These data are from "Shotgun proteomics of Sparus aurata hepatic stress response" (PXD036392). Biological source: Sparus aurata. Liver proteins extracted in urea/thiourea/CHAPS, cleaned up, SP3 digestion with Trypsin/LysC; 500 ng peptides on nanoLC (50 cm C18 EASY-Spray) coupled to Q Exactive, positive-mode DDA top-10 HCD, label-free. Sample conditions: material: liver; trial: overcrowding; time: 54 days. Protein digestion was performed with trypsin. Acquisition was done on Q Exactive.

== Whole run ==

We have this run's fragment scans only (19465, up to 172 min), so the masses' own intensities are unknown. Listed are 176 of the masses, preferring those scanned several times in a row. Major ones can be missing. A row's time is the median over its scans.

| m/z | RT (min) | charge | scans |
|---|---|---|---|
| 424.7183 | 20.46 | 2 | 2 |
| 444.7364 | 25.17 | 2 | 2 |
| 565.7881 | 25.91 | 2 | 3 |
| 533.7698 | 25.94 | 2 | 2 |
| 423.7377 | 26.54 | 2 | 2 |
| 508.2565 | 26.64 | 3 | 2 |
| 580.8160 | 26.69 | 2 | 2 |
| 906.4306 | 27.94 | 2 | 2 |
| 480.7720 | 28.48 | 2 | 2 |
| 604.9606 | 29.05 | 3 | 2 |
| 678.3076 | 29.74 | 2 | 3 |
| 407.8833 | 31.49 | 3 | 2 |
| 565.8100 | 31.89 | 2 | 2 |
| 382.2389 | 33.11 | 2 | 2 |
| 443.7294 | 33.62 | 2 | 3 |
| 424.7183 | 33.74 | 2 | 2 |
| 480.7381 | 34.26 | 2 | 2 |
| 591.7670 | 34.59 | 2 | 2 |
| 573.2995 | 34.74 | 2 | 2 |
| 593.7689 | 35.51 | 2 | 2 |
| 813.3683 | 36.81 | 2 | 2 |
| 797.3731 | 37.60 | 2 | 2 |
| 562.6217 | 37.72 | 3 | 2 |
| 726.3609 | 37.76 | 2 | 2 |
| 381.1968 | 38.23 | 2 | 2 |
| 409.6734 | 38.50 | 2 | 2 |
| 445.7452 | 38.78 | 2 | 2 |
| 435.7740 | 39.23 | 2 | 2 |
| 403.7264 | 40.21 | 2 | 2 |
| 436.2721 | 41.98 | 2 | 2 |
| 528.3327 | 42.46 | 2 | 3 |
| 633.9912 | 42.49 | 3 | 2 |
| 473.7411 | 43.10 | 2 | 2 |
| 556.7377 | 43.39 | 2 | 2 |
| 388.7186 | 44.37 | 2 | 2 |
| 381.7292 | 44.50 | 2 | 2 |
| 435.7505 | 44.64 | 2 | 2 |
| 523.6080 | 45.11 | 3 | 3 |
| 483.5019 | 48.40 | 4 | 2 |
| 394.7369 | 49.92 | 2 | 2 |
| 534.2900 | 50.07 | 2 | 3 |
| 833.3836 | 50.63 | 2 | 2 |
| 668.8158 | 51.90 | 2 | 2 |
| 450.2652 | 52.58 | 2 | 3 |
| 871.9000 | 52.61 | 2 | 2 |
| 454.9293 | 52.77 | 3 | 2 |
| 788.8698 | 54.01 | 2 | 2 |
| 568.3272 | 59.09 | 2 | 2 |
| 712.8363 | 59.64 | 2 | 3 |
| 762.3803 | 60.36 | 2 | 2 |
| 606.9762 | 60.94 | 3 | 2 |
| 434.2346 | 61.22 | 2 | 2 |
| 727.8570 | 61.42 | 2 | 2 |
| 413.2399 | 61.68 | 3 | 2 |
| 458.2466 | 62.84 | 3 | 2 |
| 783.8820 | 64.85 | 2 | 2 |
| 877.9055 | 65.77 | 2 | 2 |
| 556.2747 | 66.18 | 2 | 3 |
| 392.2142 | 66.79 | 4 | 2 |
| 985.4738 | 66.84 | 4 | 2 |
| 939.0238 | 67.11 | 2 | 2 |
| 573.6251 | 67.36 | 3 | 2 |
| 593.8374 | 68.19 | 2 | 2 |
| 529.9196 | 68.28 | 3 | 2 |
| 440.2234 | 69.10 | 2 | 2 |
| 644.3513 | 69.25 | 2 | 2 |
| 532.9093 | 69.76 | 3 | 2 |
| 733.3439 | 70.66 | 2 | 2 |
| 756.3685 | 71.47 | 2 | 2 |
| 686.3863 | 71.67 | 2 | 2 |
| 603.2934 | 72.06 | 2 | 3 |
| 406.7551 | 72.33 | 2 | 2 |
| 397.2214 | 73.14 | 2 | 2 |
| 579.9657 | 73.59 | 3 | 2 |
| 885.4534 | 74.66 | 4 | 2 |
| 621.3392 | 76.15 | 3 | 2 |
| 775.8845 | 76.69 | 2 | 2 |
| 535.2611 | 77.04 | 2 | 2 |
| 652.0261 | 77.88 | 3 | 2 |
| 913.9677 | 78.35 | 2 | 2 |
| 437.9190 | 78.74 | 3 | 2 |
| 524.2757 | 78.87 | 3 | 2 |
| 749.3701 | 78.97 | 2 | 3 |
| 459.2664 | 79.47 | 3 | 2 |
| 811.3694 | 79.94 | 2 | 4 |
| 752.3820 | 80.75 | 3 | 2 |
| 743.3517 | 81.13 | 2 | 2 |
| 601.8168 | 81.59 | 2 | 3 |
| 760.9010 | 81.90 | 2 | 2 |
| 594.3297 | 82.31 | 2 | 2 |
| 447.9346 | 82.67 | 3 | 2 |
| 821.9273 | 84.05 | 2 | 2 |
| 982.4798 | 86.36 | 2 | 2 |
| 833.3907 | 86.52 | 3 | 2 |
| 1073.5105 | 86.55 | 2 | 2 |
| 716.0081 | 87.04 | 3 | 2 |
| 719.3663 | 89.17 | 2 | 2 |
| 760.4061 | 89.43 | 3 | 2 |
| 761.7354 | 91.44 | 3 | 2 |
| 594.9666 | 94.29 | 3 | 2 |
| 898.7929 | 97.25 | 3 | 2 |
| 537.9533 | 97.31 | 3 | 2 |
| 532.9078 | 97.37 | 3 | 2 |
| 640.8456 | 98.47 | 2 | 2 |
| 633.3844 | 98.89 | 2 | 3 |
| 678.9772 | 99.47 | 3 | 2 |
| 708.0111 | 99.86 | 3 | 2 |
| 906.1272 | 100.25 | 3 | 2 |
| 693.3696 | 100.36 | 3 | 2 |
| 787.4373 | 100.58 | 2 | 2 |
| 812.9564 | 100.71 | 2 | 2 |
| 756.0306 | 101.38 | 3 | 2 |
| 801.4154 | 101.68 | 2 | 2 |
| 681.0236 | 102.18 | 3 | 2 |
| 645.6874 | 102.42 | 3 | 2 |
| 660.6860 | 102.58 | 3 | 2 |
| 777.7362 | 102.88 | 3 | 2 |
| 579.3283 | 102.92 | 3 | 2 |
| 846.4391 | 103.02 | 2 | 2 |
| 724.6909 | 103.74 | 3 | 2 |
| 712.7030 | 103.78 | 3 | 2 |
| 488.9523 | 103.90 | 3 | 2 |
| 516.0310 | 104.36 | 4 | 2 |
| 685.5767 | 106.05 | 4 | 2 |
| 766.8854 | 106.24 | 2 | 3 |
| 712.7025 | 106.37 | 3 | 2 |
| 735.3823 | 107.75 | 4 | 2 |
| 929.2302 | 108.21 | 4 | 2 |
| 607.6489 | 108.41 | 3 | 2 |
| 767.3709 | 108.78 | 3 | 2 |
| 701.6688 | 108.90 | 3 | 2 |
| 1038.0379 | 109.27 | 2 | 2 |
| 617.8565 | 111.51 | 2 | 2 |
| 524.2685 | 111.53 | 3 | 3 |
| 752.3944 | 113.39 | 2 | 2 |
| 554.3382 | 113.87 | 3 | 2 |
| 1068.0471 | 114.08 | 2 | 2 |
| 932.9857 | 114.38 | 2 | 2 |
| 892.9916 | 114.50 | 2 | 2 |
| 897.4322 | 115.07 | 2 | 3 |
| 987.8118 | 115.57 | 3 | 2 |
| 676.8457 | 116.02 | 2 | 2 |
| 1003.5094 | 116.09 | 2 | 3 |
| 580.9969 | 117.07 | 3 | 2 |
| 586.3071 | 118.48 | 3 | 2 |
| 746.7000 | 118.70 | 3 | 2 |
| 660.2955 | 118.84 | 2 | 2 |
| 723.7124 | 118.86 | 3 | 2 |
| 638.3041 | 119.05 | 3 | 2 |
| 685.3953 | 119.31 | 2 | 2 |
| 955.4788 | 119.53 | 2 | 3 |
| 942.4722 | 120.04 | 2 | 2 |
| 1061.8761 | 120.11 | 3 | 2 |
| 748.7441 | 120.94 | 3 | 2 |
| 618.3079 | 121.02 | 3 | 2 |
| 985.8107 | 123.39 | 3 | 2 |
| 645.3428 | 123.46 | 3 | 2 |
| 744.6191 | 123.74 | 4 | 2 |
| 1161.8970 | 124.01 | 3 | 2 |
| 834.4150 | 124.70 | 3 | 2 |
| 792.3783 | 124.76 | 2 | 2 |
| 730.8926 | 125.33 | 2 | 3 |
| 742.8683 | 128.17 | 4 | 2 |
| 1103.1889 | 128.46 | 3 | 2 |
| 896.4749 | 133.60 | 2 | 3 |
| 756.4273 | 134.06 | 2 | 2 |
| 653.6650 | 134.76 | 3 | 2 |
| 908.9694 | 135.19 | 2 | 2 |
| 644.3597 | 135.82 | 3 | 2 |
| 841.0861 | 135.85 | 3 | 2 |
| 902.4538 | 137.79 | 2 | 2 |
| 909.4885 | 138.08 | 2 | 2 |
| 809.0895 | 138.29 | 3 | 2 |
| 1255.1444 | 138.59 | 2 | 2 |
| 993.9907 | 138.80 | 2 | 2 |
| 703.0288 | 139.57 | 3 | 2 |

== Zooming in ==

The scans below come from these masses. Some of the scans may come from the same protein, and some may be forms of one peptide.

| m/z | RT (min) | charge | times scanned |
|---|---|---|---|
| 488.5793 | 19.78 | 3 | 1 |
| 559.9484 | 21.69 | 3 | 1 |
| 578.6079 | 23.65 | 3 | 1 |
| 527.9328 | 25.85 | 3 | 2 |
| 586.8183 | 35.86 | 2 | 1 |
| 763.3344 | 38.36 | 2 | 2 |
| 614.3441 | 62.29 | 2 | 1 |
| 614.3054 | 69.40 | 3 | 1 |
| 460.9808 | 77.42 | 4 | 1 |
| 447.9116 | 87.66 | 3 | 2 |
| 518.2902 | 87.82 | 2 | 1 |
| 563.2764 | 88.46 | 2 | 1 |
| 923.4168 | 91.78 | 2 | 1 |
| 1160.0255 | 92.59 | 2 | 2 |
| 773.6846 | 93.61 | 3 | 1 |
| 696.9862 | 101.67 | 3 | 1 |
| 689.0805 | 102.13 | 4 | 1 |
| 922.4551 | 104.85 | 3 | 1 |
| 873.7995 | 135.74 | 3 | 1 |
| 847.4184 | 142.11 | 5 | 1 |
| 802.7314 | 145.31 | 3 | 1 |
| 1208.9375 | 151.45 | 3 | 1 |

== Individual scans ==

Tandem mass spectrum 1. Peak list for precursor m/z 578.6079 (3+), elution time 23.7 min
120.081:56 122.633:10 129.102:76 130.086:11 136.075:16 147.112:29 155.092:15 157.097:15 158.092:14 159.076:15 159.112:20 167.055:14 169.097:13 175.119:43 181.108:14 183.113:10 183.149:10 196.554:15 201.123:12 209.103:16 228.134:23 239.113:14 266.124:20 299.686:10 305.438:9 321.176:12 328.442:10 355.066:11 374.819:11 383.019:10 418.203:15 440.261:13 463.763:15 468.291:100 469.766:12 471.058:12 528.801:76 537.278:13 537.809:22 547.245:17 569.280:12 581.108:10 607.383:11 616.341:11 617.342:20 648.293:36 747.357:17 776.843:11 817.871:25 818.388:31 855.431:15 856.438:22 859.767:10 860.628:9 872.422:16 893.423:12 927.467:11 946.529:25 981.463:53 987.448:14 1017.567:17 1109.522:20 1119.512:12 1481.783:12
Identified fragments: 175.119 y1 +R; 418.203 y3 +QD; 547.245 y4 +E; 648.293 y5 +T; 747.357 y6 +V; 981.463 y8 +YA; 1109.522 y9 +Q; 817.871 y14(2+); 987.448 b9; 158.092 y1-17; 169.097 b2-18; 159.112 a2; 136.075 immonium Y
Leading candidate: VSAETHQYAVTEQDR (confident, 99%)

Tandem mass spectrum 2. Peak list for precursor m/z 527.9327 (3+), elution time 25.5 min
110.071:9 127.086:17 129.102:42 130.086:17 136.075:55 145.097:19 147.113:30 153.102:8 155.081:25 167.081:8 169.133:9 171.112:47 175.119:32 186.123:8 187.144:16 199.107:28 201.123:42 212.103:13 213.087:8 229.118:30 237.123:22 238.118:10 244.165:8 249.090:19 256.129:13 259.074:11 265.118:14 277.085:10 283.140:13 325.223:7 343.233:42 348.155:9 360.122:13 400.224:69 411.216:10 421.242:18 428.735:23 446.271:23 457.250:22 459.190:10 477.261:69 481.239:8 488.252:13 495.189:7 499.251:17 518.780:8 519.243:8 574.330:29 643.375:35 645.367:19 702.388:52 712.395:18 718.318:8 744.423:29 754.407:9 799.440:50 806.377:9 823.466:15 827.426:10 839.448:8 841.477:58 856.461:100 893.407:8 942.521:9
Identified fragments: 147.113 y1 +K; 343.233 y3 +PV; 643.375 y6 +N[Deamidated]GK; 744.423 y7 +T; 841.477 y8 +P; 421.242 y8(2+); 942.521 y9 +T; 229.118 b2 +VE; 129.102 y1-18; 130.086 y1-17; 325.223 y3-18; 823.466 y8-18; 459.190 b4-18; 201.123 a2; 348.155 a3; 499.251 PTN[Deamidated]GK internal; 136.075 immonium Y
Leading candidate: VEM[Oxidation]TYTPTN[Deamidated]GKPVK (fairly confident, 90%)

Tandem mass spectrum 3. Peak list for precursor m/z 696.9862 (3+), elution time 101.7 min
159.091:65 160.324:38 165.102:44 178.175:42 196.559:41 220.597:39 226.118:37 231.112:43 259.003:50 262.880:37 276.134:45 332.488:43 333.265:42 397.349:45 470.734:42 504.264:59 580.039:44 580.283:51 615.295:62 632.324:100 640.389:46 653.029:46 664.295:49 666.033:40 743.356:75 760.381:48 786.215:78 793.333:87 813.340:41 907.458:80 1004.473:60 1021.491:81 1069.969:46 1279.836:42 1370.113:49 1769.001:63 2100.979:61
Identified fragments: 504.264 y4; 632.324 y5 +Q; 760.381 y6 +Q; 907.458 y7 +F; 1021.491 y8 +N; 664.295 b5; 793.333 b6 +E; 615.295 y5-17; 743.356 y6-17; 1004.473 y8-17; 226.118 b2-18
Leading candidate: DKYQEEFQNFQQELDK (fairly confident, 90%)

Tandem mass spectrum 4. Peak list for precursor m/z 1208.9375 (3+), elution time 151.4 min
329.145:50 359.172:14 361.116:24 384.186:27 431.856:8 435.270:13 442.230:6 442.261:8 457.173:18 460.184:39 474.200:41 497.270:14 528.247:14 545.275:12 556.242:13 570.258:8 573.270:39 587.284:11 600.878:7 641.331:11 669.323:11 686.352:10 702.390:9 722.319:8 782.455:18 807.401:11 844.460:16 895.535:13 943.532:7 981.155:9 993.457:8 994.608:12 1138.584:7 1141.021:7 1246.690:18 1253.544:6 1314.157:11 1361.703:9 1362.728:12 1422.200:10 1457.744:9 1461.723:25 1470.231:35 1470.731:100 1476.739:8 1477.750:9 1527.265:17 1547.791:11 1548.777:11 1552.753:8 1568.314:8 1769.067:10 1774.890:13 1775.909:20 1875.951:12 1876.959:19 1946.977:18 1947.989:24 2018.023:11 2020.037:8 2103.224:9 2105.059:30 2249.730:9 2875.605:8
Identified fragments: 435.270 y3 +LFR; 782.455 y6 +SFL; 895.535 y7 +L; 994.608 y8 +V; 1246.690 y10 +HD; 1361.703 y11 +D; 1476.739 y12 +D; 1547.791 y13 +A; 1774.890 y16 +GGL; 1875.951 y17 +T; 1946.977 y18 +A; 2018.023 y19 +A; 2105.059 y20 +S; 1470.231 y28(2+); 329.145 b3 +VDN; 460.184 b4 +M; 573.270 b5 +I; 686.352 b6 +I; 1461.723 y28-17(2+); 556.242 b5-17; 669.323 b6-17; 545.275 a5; 359.172 NMI internal; 361.116 DNM internal; 474.200 DNMI internal; 1470.731 y28(2+) M+1; 1477.750 y12 M+1; 1876.959 y17 M+1; 1947.989 y18 M+1
Leading candidate: VDNMIIPSEGFFGISAATGGLADDHDVLSFLLFR (confident, 99%)

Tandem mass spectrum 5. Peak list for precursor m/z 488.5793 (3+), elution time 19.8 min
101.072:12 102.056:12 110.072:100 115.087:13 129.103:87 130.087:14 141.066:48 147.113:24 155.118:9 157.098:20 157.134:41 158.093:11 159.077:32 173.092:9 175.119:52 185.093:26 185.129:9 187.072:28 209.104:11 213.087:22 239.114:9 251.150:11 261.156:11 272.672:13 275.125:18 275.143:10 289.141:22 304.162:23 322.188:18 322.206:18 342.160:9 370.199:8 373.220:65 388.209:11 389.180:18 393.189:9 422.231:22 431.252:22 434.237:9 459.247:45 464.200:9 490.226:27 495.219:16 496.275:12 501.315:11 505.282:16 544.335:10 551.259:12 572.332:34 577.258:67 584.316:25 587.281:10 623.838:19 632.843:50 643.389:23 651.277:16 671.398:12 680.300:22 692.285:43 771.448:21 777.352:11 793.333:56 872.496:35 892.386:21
Identified fragments: 175.119 y1 +R; 304.162 y2 +E; 490.226 y4 +GE; 577.258 y5 +S; 692.285 y6 +D; 793.333 y7 +T; 185.129 b2 +AI; 322.188 b3 +H; 459.247 b4 +H; 572.332 b5 +I; 671.398 b6 +V; 158.093 y1-17; 157.134 a2; 431.252 a4; 544.335 a5; 388.209 IHH internal; 102.056 immonium E; 110.072 immonium H
Leading candidate: AIHHIVTDSGEER (confident, 99%)

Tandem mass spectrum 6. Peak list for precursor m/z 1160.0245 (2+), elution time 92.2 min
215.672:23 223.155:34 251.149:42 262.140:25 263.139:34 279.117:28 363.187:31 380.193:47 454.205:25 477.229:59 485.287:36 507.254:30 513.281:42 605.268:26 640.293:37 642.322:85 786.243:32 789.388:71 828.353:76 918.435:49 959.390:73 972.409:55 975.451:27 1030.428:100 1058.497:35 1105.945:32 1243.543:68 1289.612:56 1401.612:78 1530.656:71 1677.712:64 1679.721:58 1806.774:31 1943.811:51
Identified fragments: 262.140 y2 +DK; 363.187 y3 +T; 477.229 y4 +N; 640.293 y5 +Y; 828.353 y7 +GM; 959.390 y8 +M; 1030.428 y9 +A; 1243.543 y12 +GGV; 1401.612 y14 +GT; 1530.656 y15 +E; 1677.712 y16 +F; 1806.774 y17 +E; 1943.811 y18 +H; 972.409 y18(2+); 263.139 b2 +YV; 513.281 b4 +IH; 642.322 b5 +E; 789.388 b6 +F; 918.435 b7 +E; 975.451 b8 +G; 1289.612 b12; 1058.497 b9-18; 485.287 a4; 223.155 IH-28 internal; 251.149 IH internal; 380.193 IHE internal
Leading candidate: YVIHEFEGTGGVAMGMYNTDK (confident, 99%)

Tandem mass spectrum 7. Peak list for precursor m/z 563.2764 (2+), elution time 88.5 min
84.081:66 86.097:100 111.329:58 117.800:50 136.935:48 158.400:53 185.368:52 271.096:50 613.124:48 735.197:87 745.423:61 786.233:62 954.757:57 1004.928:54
Identified fragments: 745.423 y6; 84.081 immonium K-17
Leading candidate: GYC[Carbamidomethyl]QDRAKK (tentative, 60%)

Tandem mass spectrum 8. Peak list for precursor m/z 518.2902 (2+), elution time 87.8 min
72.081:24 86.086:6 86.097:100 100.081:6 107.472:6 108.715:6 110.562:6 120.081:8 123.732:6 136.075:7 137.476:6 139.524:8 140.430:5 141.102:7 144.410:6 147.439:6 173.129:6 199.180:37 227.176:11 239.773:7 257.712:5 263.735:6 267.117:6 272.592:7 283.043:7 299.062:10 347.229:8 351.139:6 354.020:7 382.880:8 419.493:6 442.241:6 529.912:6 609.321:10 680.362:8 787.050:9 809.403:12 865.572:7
Identified fragments: 347.229 y3 +SIK; 609.321 y5 +FD; 680.362 y6 +A; 809.403 y7 +E; 227.176 b2 +LL; 199.180 a2; 86.097 immonium L/I; 120.081 immonium F
Leading candidate: LLEAFDSIK (confident, 99%)

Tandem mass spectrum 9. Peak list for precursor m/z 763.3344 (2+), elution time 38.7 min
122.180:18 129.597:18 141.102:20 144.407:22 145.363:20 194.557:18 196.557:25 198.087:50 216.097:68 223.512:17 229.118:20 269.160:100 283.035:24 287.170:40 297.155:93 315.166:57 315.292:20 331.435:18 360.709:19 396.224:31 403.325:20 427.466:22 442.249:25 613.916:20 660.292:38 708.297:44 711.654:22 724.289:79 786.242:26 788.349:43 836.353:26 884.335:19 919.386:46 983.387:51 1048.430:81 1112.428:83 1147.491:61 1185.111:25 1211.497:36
Identified fragments: 708.297 y6; 836.353 y7 +Q; 983.387 y8 +M[Oxidation]; 1112.428 y9 +E; 1211.497 y10 +V; 216.097 b3 +AGS; 315.166 b4 +V; 919.386 y8-64; 1048.430 y9-64; 198.087 b3-18; 297.155 b4-18; 396.224 b5-18; 287.170 a4
Leading candidate: AGSVVEM[Oxidation]QGDEMTR (fairly confident, 85%)

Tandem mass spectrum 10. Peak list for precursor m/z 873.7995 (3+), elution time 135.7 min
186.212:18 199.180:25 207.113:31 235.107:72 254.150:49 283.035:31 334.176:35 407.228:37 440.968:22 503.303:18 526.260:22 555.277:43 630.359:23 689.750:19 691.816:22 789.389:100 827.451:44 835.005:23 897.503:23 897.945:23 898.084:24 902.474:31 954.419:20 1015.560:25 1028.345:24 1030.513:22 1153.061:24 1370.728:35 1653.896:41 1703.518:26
Identified fragments: 555.277 y5; 789.389 y7 +PH; 902.474 y8 +L; 1015.560 y9 +I; 1653.896 y16; 827.451 y16(2+); 254.150 b3-18; 526.260 PSVGGQ internal
Leading candidate: ISAFFAESLPSVGGQIILPHGYSTK (fairly confident, 90%)

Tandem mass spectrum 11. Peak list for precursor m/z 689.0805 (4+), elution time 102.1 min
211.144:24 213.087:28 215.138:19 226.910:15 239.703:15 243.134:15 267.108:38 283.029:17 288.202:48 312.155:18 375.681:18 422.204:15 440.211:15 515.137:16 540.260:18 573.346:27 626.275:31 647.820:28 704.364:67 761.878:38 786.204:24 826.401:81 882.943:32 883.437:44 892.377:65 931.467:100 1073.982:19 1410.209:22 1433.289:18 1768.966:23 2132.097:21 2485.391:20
Identified fragments: 288.202 y2 +IR; 573.346 y4 +RE; 647.820 y10(2+); 704.364 y11(2+) +L; 761.878 y12(2+) +D; 826.401 y13(2+) +E; 882.943 y14(2+) +I; 931.467 y15(2+) +P; 267.108 b2 +EH; 892.377 b8; 211.144 PI internal; 213.087 PD internal; 215.138 IE-28 internal; 243.134 IE internal; 312.155 PDV internal; 440.211 PDVQ internal; 626.275 PDVQGE internal
Leading candidate: EHPDVQGEPIEDLYETVNDREIR (fairly confident, 90%)

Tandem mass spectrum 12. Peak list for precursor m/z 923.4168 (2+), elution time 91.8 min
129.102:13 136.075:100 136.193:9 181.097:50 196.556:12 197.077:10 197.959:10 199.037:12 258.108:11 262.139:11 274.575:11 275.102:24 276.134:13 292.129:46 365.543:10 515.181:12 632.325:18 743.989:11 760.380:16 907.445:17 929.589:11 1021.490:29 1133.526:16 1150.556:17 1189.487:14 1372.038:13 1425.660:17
Against scan 3, the neutral mass is about 243.12 Da lighter. The peaks in common include that scan's y5, y6, y7 and y8.
Identified fragments: 262.139 y2 +DK; 632.325 y5 +QEL; 760.380 y6 +Q; 907.445 y7 +F; 1021.490 y8 +N; 1425.660 y11 +EFQ; 292.129 b2 +YQ; 129.102 y1-18; 275.102 b2-17; 258.108 QE internal; 276.134 FQ internal; 136.075 immonium Y
Leading candidate: YQEEFQNFQQELDK (confident, 99%)

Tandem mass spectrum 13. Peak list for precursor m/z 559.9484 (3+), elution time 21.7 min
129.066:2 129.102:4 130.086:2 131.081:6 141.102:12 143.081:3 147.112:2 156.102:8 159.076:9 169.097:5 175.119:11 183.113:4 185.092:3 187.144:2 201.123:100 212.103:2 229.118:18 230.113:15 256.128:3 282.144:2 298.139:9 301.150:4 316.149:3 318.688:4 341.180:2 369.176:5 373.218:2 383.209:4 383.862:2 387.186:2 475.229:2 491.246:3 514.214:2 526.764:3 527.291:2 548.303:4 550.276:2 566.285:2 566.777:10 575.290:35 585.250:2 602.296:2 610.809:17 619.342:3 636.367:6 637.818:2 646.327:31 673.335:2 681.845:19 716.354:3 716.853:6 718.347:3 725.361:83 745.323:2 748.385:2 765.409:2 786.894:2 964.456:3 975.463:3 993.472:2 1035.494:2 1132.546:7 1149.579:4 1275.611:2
Identified fragments: 175.119 y1 +R; 636.367 y5; 318.688 y5(2+); 765.409 y6 +E; 383.209 y6(2+); 491.246 y8(2+) +SE; 526.764 y9(2+) +A; 1149.579 y10 +P; 575.290 y10(2+); 610.809 y11(2+) +A; 646.327 y12(2+) +A; 681.845 y13(2+) +A; 725.361 y14(2+) +S; 229.118 b2 +DI; 316.149 b3 +S; 387.186 b4 +A; 548.303 y4-17; 619.342 y5-17; 748.385 y6-17; 964.456 y8-17; 1035.494 y9-17; 1132.546 y10-17; 566.285 y10-18(2+); 566.777 y10-17(2+); 602.296 y11-17(2+); 637.818 y12-17(2+); 673.335 y13-17(2+); 716.354 y14-18(2+); 716.853 y14-17(2+); 298.139 b3-18; 369.176 b4-18; 201.123 a2; 131.081 SA-28 internal; 141.102 AP-28 internal; 143.081 AA internal; 159.076 SA internal; 169.097 AP internal; 212.103 SAA-18 internal; 230.113 SAA internal; 256.128 PAS internal; 301.150 SAAA internal; 514.214 PASEE internal; 585.250 PASEEA internal
Leading candidate: DISAAAPASEEAPHRR (confident, 99%)

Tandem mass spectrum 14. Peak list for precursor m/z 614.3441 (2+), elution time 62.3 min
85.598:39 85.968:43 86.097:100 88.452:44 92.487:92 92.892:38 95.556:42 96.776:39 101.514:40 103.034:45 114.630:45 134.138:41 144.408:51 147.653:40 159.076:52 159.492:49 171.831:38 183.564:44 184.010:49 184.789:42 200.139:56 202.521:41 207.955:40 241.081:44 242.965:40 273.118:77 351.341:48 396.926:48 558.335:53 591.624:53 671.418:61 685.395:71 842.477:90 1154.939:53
Identified fragments: 558.335 y5; 671.418 y6 +I; 842.477 y8 +GN; 159.076 b2 +TG; 273.118 b3 +N; 86.097 immonium L/I
Leading candidate: TGNLGNIVQVGR (fairly confident, 90%)

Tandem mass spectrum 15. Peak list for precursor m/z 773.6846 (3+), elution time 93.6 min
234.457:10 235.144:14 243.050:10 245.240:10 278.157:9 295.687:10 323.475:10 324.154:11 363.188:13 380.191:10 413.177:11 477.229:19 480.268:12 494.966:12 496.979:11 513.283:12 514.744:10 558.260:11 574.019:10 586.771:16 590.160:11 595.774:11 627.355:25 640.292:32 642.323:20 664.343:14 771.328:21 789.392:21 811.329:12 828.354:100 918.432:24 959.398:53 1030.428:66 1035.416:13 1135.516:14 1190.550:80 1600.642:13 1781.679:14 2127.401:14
The same neutral mass as scan 6, at another charge. Shared peaks include scan 6's b6, b7, y3, y4, y5, y7, y8 and y9.
Identified fragments: 363.188 y3 +TDK; 477.229 y4 +N; 640.292 y5 +Y; 771.328 y6 +M; 828.354 y7 +G; 959.398 y8 +M; 1030.428 y9 +A; 513.283 b4; 642.323 b5 +E; 789.392 b6 +F; 918.432 b7 +E; 1190.550 b11; 595.774 b11(2+); 811.329 y7-17; 558.260 b10-18(2+); 586.771 b11-18(2+); 235.144 a2; 380.191 IHE internal
Leading candidate: YVIHEFEGTGGVAMGMYNTDK (confident, 99%)

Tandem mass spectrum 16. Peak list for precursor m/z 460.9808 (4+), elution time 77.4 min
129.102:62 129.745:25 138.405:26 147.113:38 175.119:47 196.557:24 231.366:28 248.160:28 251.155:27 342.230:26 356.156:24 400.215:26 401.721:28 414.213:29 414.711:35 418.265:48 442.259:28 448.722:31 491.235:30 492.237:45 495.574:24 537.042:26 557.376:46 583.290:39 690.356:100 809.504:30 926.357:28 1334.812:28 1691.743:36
Identified fragments: 147.113 y1 +K; 248.160 y2 +T; 418.265 y4 +GL; 690.356 b6; 414.213 b7(2+) +H; 129.102 y1-18; 448.722 b8-18(2+); 492.237 b9-18(2+)
Leading candidate: SIRDFAHSSFQM[Oxidation]GLTK (fairly confident, 90%)

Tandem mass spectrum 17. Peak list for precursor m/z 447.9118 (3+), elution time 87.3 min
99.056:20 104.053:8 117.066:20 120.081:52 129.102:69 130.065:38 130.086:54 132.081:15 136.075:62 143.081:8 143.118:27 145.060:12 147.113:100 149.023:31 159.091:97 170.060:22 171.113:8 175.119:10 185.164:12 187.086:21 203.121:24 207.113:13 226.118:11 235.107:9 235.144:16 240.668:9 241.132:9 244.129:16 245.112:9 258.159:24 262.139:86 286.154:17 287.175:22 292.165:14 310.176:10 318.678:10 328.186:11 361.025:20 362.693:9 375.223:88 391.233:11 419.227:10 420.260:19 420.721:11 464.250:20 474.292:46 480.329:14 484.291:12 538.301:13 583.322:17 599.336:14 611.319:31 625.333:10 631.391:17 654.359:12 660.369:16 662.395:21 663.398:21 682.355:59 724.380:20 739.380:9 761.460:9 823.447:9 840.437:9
Identified fragments: none made
Leading candidate: no peptide assigned

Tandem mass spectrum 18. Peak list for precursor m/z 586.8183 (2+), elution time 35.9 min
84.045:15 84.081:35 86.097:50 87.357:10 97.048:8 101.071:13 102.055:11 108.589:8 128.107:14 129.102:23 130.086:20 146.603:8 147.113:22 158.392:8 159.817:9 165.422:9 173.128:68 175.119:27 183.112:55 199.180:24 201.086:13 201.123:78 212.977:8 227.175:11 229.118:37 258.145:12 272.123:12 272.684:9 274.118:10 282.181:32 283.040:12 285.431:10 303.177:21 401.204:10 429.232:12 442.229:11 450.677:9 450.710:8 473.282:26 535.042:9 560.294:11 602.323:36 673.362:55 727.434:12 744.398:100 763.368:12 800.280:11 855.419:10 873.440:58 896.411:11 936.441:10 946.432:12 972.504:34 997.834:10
Identified fragments: 175.119 y1 +R; 303.177 y2 +Q; 473.282 y4 +AV; 602.323 y5 +E; 673.362 y6 +A; 744.398 y7 +A; 873.440 y8 +E; 972.504 y9 +V; 201.123 b2 +VT; 429.232 b4 +VE; 183.112 b2-18; 282.181 b3-18; 173.128 a2; 201.086 EA internal; 229.118 VE internal; 272.123 EAA internal; 401.204 TVEA internal; 84.045 immonium E-18; 101.071 immonium Q; 102.055 immonium E
Leading candidate: VTVEAAEAVQR (confident, 99%)

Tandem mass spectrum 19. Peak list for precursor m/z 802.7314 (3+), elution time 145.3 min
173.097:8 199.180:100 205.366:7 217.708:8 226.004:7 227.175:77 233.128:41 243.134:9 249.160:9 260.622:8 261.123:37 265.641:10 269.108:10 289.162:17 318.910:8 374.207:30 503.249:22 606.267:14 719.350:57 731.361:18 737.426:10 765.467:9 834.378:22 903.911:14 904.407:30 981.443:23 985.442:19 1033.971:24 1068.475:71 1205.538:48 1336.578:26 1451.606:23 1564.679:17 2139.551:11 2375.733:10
Identified fragments: 289.162 y2 +NR; 606.267 y5 +GME; 719.350 y6 +L; 834.378 y7 +D; 981.443 y8 +F; 1068.475 y9 +S; 1205.538 y10 +H; 1336.578 y11 +M; 1451.606 y12 +D; 1564.679 y13 +L; 903.911 y15(2+) +LE; 985.442 y16(2+) +Y; 1033.971 y17(2+) +P; 227.175 b2 +LI; 199.180 a2; 233.128 PY-28 internal; 243.134 LE internal; 261.123 PY internal; 269.108 MH internal; 374.207 LPY internal; 503.249 PYLE internal; 731.361 PYLELD internal
Leading candidate: LILPYLELDMHSFDLGMENR (confident, 99%)

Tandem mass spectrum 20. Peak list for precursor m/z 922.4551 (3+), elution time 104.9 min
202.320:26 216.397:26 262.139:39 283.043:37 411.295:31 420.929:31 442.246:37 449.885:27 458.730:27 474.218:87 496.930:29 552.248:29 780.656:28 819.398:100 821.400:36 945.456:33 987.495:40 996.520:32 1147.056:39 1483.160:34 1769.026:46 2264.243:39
Identified fragments: 262.139 y2 +DK; 474.218 y4 +PD; 945.456 y8; 819.398 b6; 458.730 b7(2+) +P; 987.495 b8 +A
Leading candidate: QREEYLPATQGLGMFVEVKDPDDK (fairly confident, 90%)

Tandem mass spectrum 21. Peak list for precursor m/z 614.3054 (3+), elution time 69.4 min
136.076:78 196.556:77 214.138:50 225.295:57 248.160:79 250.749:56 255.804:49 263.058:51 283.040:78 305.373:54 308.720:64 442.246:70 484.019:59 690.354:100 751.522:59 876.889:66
Identified fragments: 248.160 y2 +TK; 690.354 b6
Leading candidate: SIRDFAHSSFQM[Oxidation]GLTK (tentative, 60%)

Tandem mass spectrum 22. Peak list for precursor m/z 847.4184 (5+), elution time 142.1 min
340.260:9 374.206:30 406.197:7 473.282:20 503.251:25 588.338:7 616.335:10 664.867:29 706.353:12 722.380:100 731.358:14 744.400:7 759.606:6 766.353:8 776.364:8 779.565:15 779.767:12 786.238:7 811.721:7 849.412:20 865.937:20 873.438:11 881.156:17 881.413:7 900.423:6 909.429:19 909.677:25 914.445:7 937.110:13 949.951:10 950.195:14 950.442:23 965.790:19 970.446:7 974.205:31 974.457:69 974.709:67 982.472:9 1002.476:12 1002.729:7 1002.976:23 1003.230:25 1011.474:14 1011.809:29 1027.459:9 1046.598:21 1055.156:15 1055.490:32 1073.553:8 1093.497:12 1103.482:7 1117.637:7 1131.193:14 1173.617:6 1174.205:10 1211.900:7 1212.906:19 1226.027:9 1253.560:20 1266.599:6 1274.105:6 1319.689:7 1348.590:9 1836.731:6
Against scan 18, the neutral mass is about 3060.43 Da heavier. The peaks in common include scan 18's y4, y7 and y8.
Identified fragments: 473.282 y4; 744.400 y7 +AAE; 873.438 y8 +E; 1073.553 y10 +TV; 664.867 y12(2+) +RV; 722.380 y13(2+) +D; 865.937 y16(2+) +ATD; 811.721 y22(3+); 849.412 y23(3+) +L; 965.790 y26(3+) +SFD; 1011.474 y27(3+) +H; 1055.156 y28(3+) +M; 1093.497 y29(3+) +D; 1131.193 y30(3+) +L; 1174.205 y31(3+) +E; 1211.900 y32(3+) +L; 779.565 y34(5+) +PY; 340.260 b3 +LIL; 914.445 y17-18(2+); 374.206 LPY internal; 406.197 YLE internal; 503.251 PYLE internal; 616.335 PYLEL internal; 731.358 PYLELD internal; 779.767 y34(5+) M+1; 1011.809 y27(3+) M+1; 1055.490 y28(3+) M+1
Leading candidate: LILPYLELDMHSFDLGMENRDATDDRVTVEAAEAVQR (fairly confident, 90%)

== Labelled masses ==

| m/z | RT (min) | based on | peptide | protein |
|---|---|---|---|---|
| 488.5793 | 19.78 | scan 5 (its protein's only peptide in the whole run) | AIHHIVTDSGEER | Peptidoglycan recognition protein 2 (A0A671VPE1) (rests on one peptide) |
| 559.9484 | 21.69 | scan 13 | DISAAAPASEEAPHRR | LMAN1 |
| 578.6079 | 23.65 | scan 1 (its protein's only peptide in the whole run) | VSAETHQYAVTEQDR | ERGIC2 (rests on one peptide) |
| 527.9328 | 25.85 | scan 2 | VEM[Oxidation]TYTPTN[Deamidated]GKPVK | IDH1 |
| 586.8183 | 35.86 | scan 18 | VTVEAAEAVQR | IDH1 |
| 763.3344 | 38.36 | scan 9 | AGSVVEM[Oxidation]QGDEMTR | IDH1 |
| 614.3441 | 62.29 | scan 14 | TGNLGNIVQVGR | RPL22L1 |
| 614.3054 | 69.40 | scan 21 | SIRDFAHSSFQM[Oxidation]GLTK (uncertain) | IDH1, if the peptide is right |
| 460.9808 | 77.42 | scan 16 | SIRDFAHSSFQM[Oxidation]GLTK | IDH1 |
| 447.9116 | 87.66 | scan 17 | no label | - |
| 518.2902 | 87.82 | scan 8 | LLEAFDSIK | Carbonic anhydrase (A0A671WE83) |
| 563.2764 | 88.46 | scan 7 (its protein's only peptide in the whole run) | GYC[Carbamidomethyl]QDRAKK (uncertain) | upf3a, if the peptide is right (rests on one peptide) |
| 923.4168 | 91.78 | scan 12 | YQEEFQNFQQELDK | LMAN1 |
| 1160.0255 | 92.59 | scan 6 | YVIHEFEGTGGVAMGMYNTDK | IDH1 |
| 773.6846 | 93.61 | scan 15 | YVIHEFEGTGGVAMGMYNTDK | IDH1 |
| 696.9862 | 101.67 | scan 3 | DKYQEEFQNFQQELDK | LMAN1 |
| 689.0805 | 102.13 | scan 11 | EHPDVQGEPIEDLYETVNDREIR | LMAN1 |
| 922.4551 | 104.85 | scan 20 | QREEYLPATQGLGMFVEVKDPDDK | TMED9 |
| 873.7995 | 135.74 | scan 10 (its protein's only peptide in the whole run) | ISAFFAESLPSVGGQIILPHGYSTK | PHYKPL (rests on one peptide) |
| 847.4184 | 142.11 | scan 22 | LILPYLELDMHSFDLGMENRDATDDRVTVEAAEAVQR | IDH1 |
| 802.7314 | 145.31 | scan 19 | LILPYLELDMHSFDLGMENR | IDH1 |
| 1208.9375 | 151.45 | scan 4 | VDNMIIPSEGFFGISAATGGLADDHDVLSFLLFR | LMAN1 |

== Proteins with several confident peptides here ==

- Scans 2, 6, 9, 15, 16, 18, 19 and 22: 7 peptides of Isocitrate dehydrogenase [NADP] (IDH1, A0A671YFF8). These scans cover residues 13-26, 36-72 and 158-208 of its 420 residues. Scan 21 may belong here too.
- Scans 3, 4, 11, 12 and 13: 5 peptides of Lectin, mannose-binding, 1 (LMAN1, A0A671VHL7). These scans cover residues 32-47, 235-268, 289-304 and 312-334 of its 515 residues.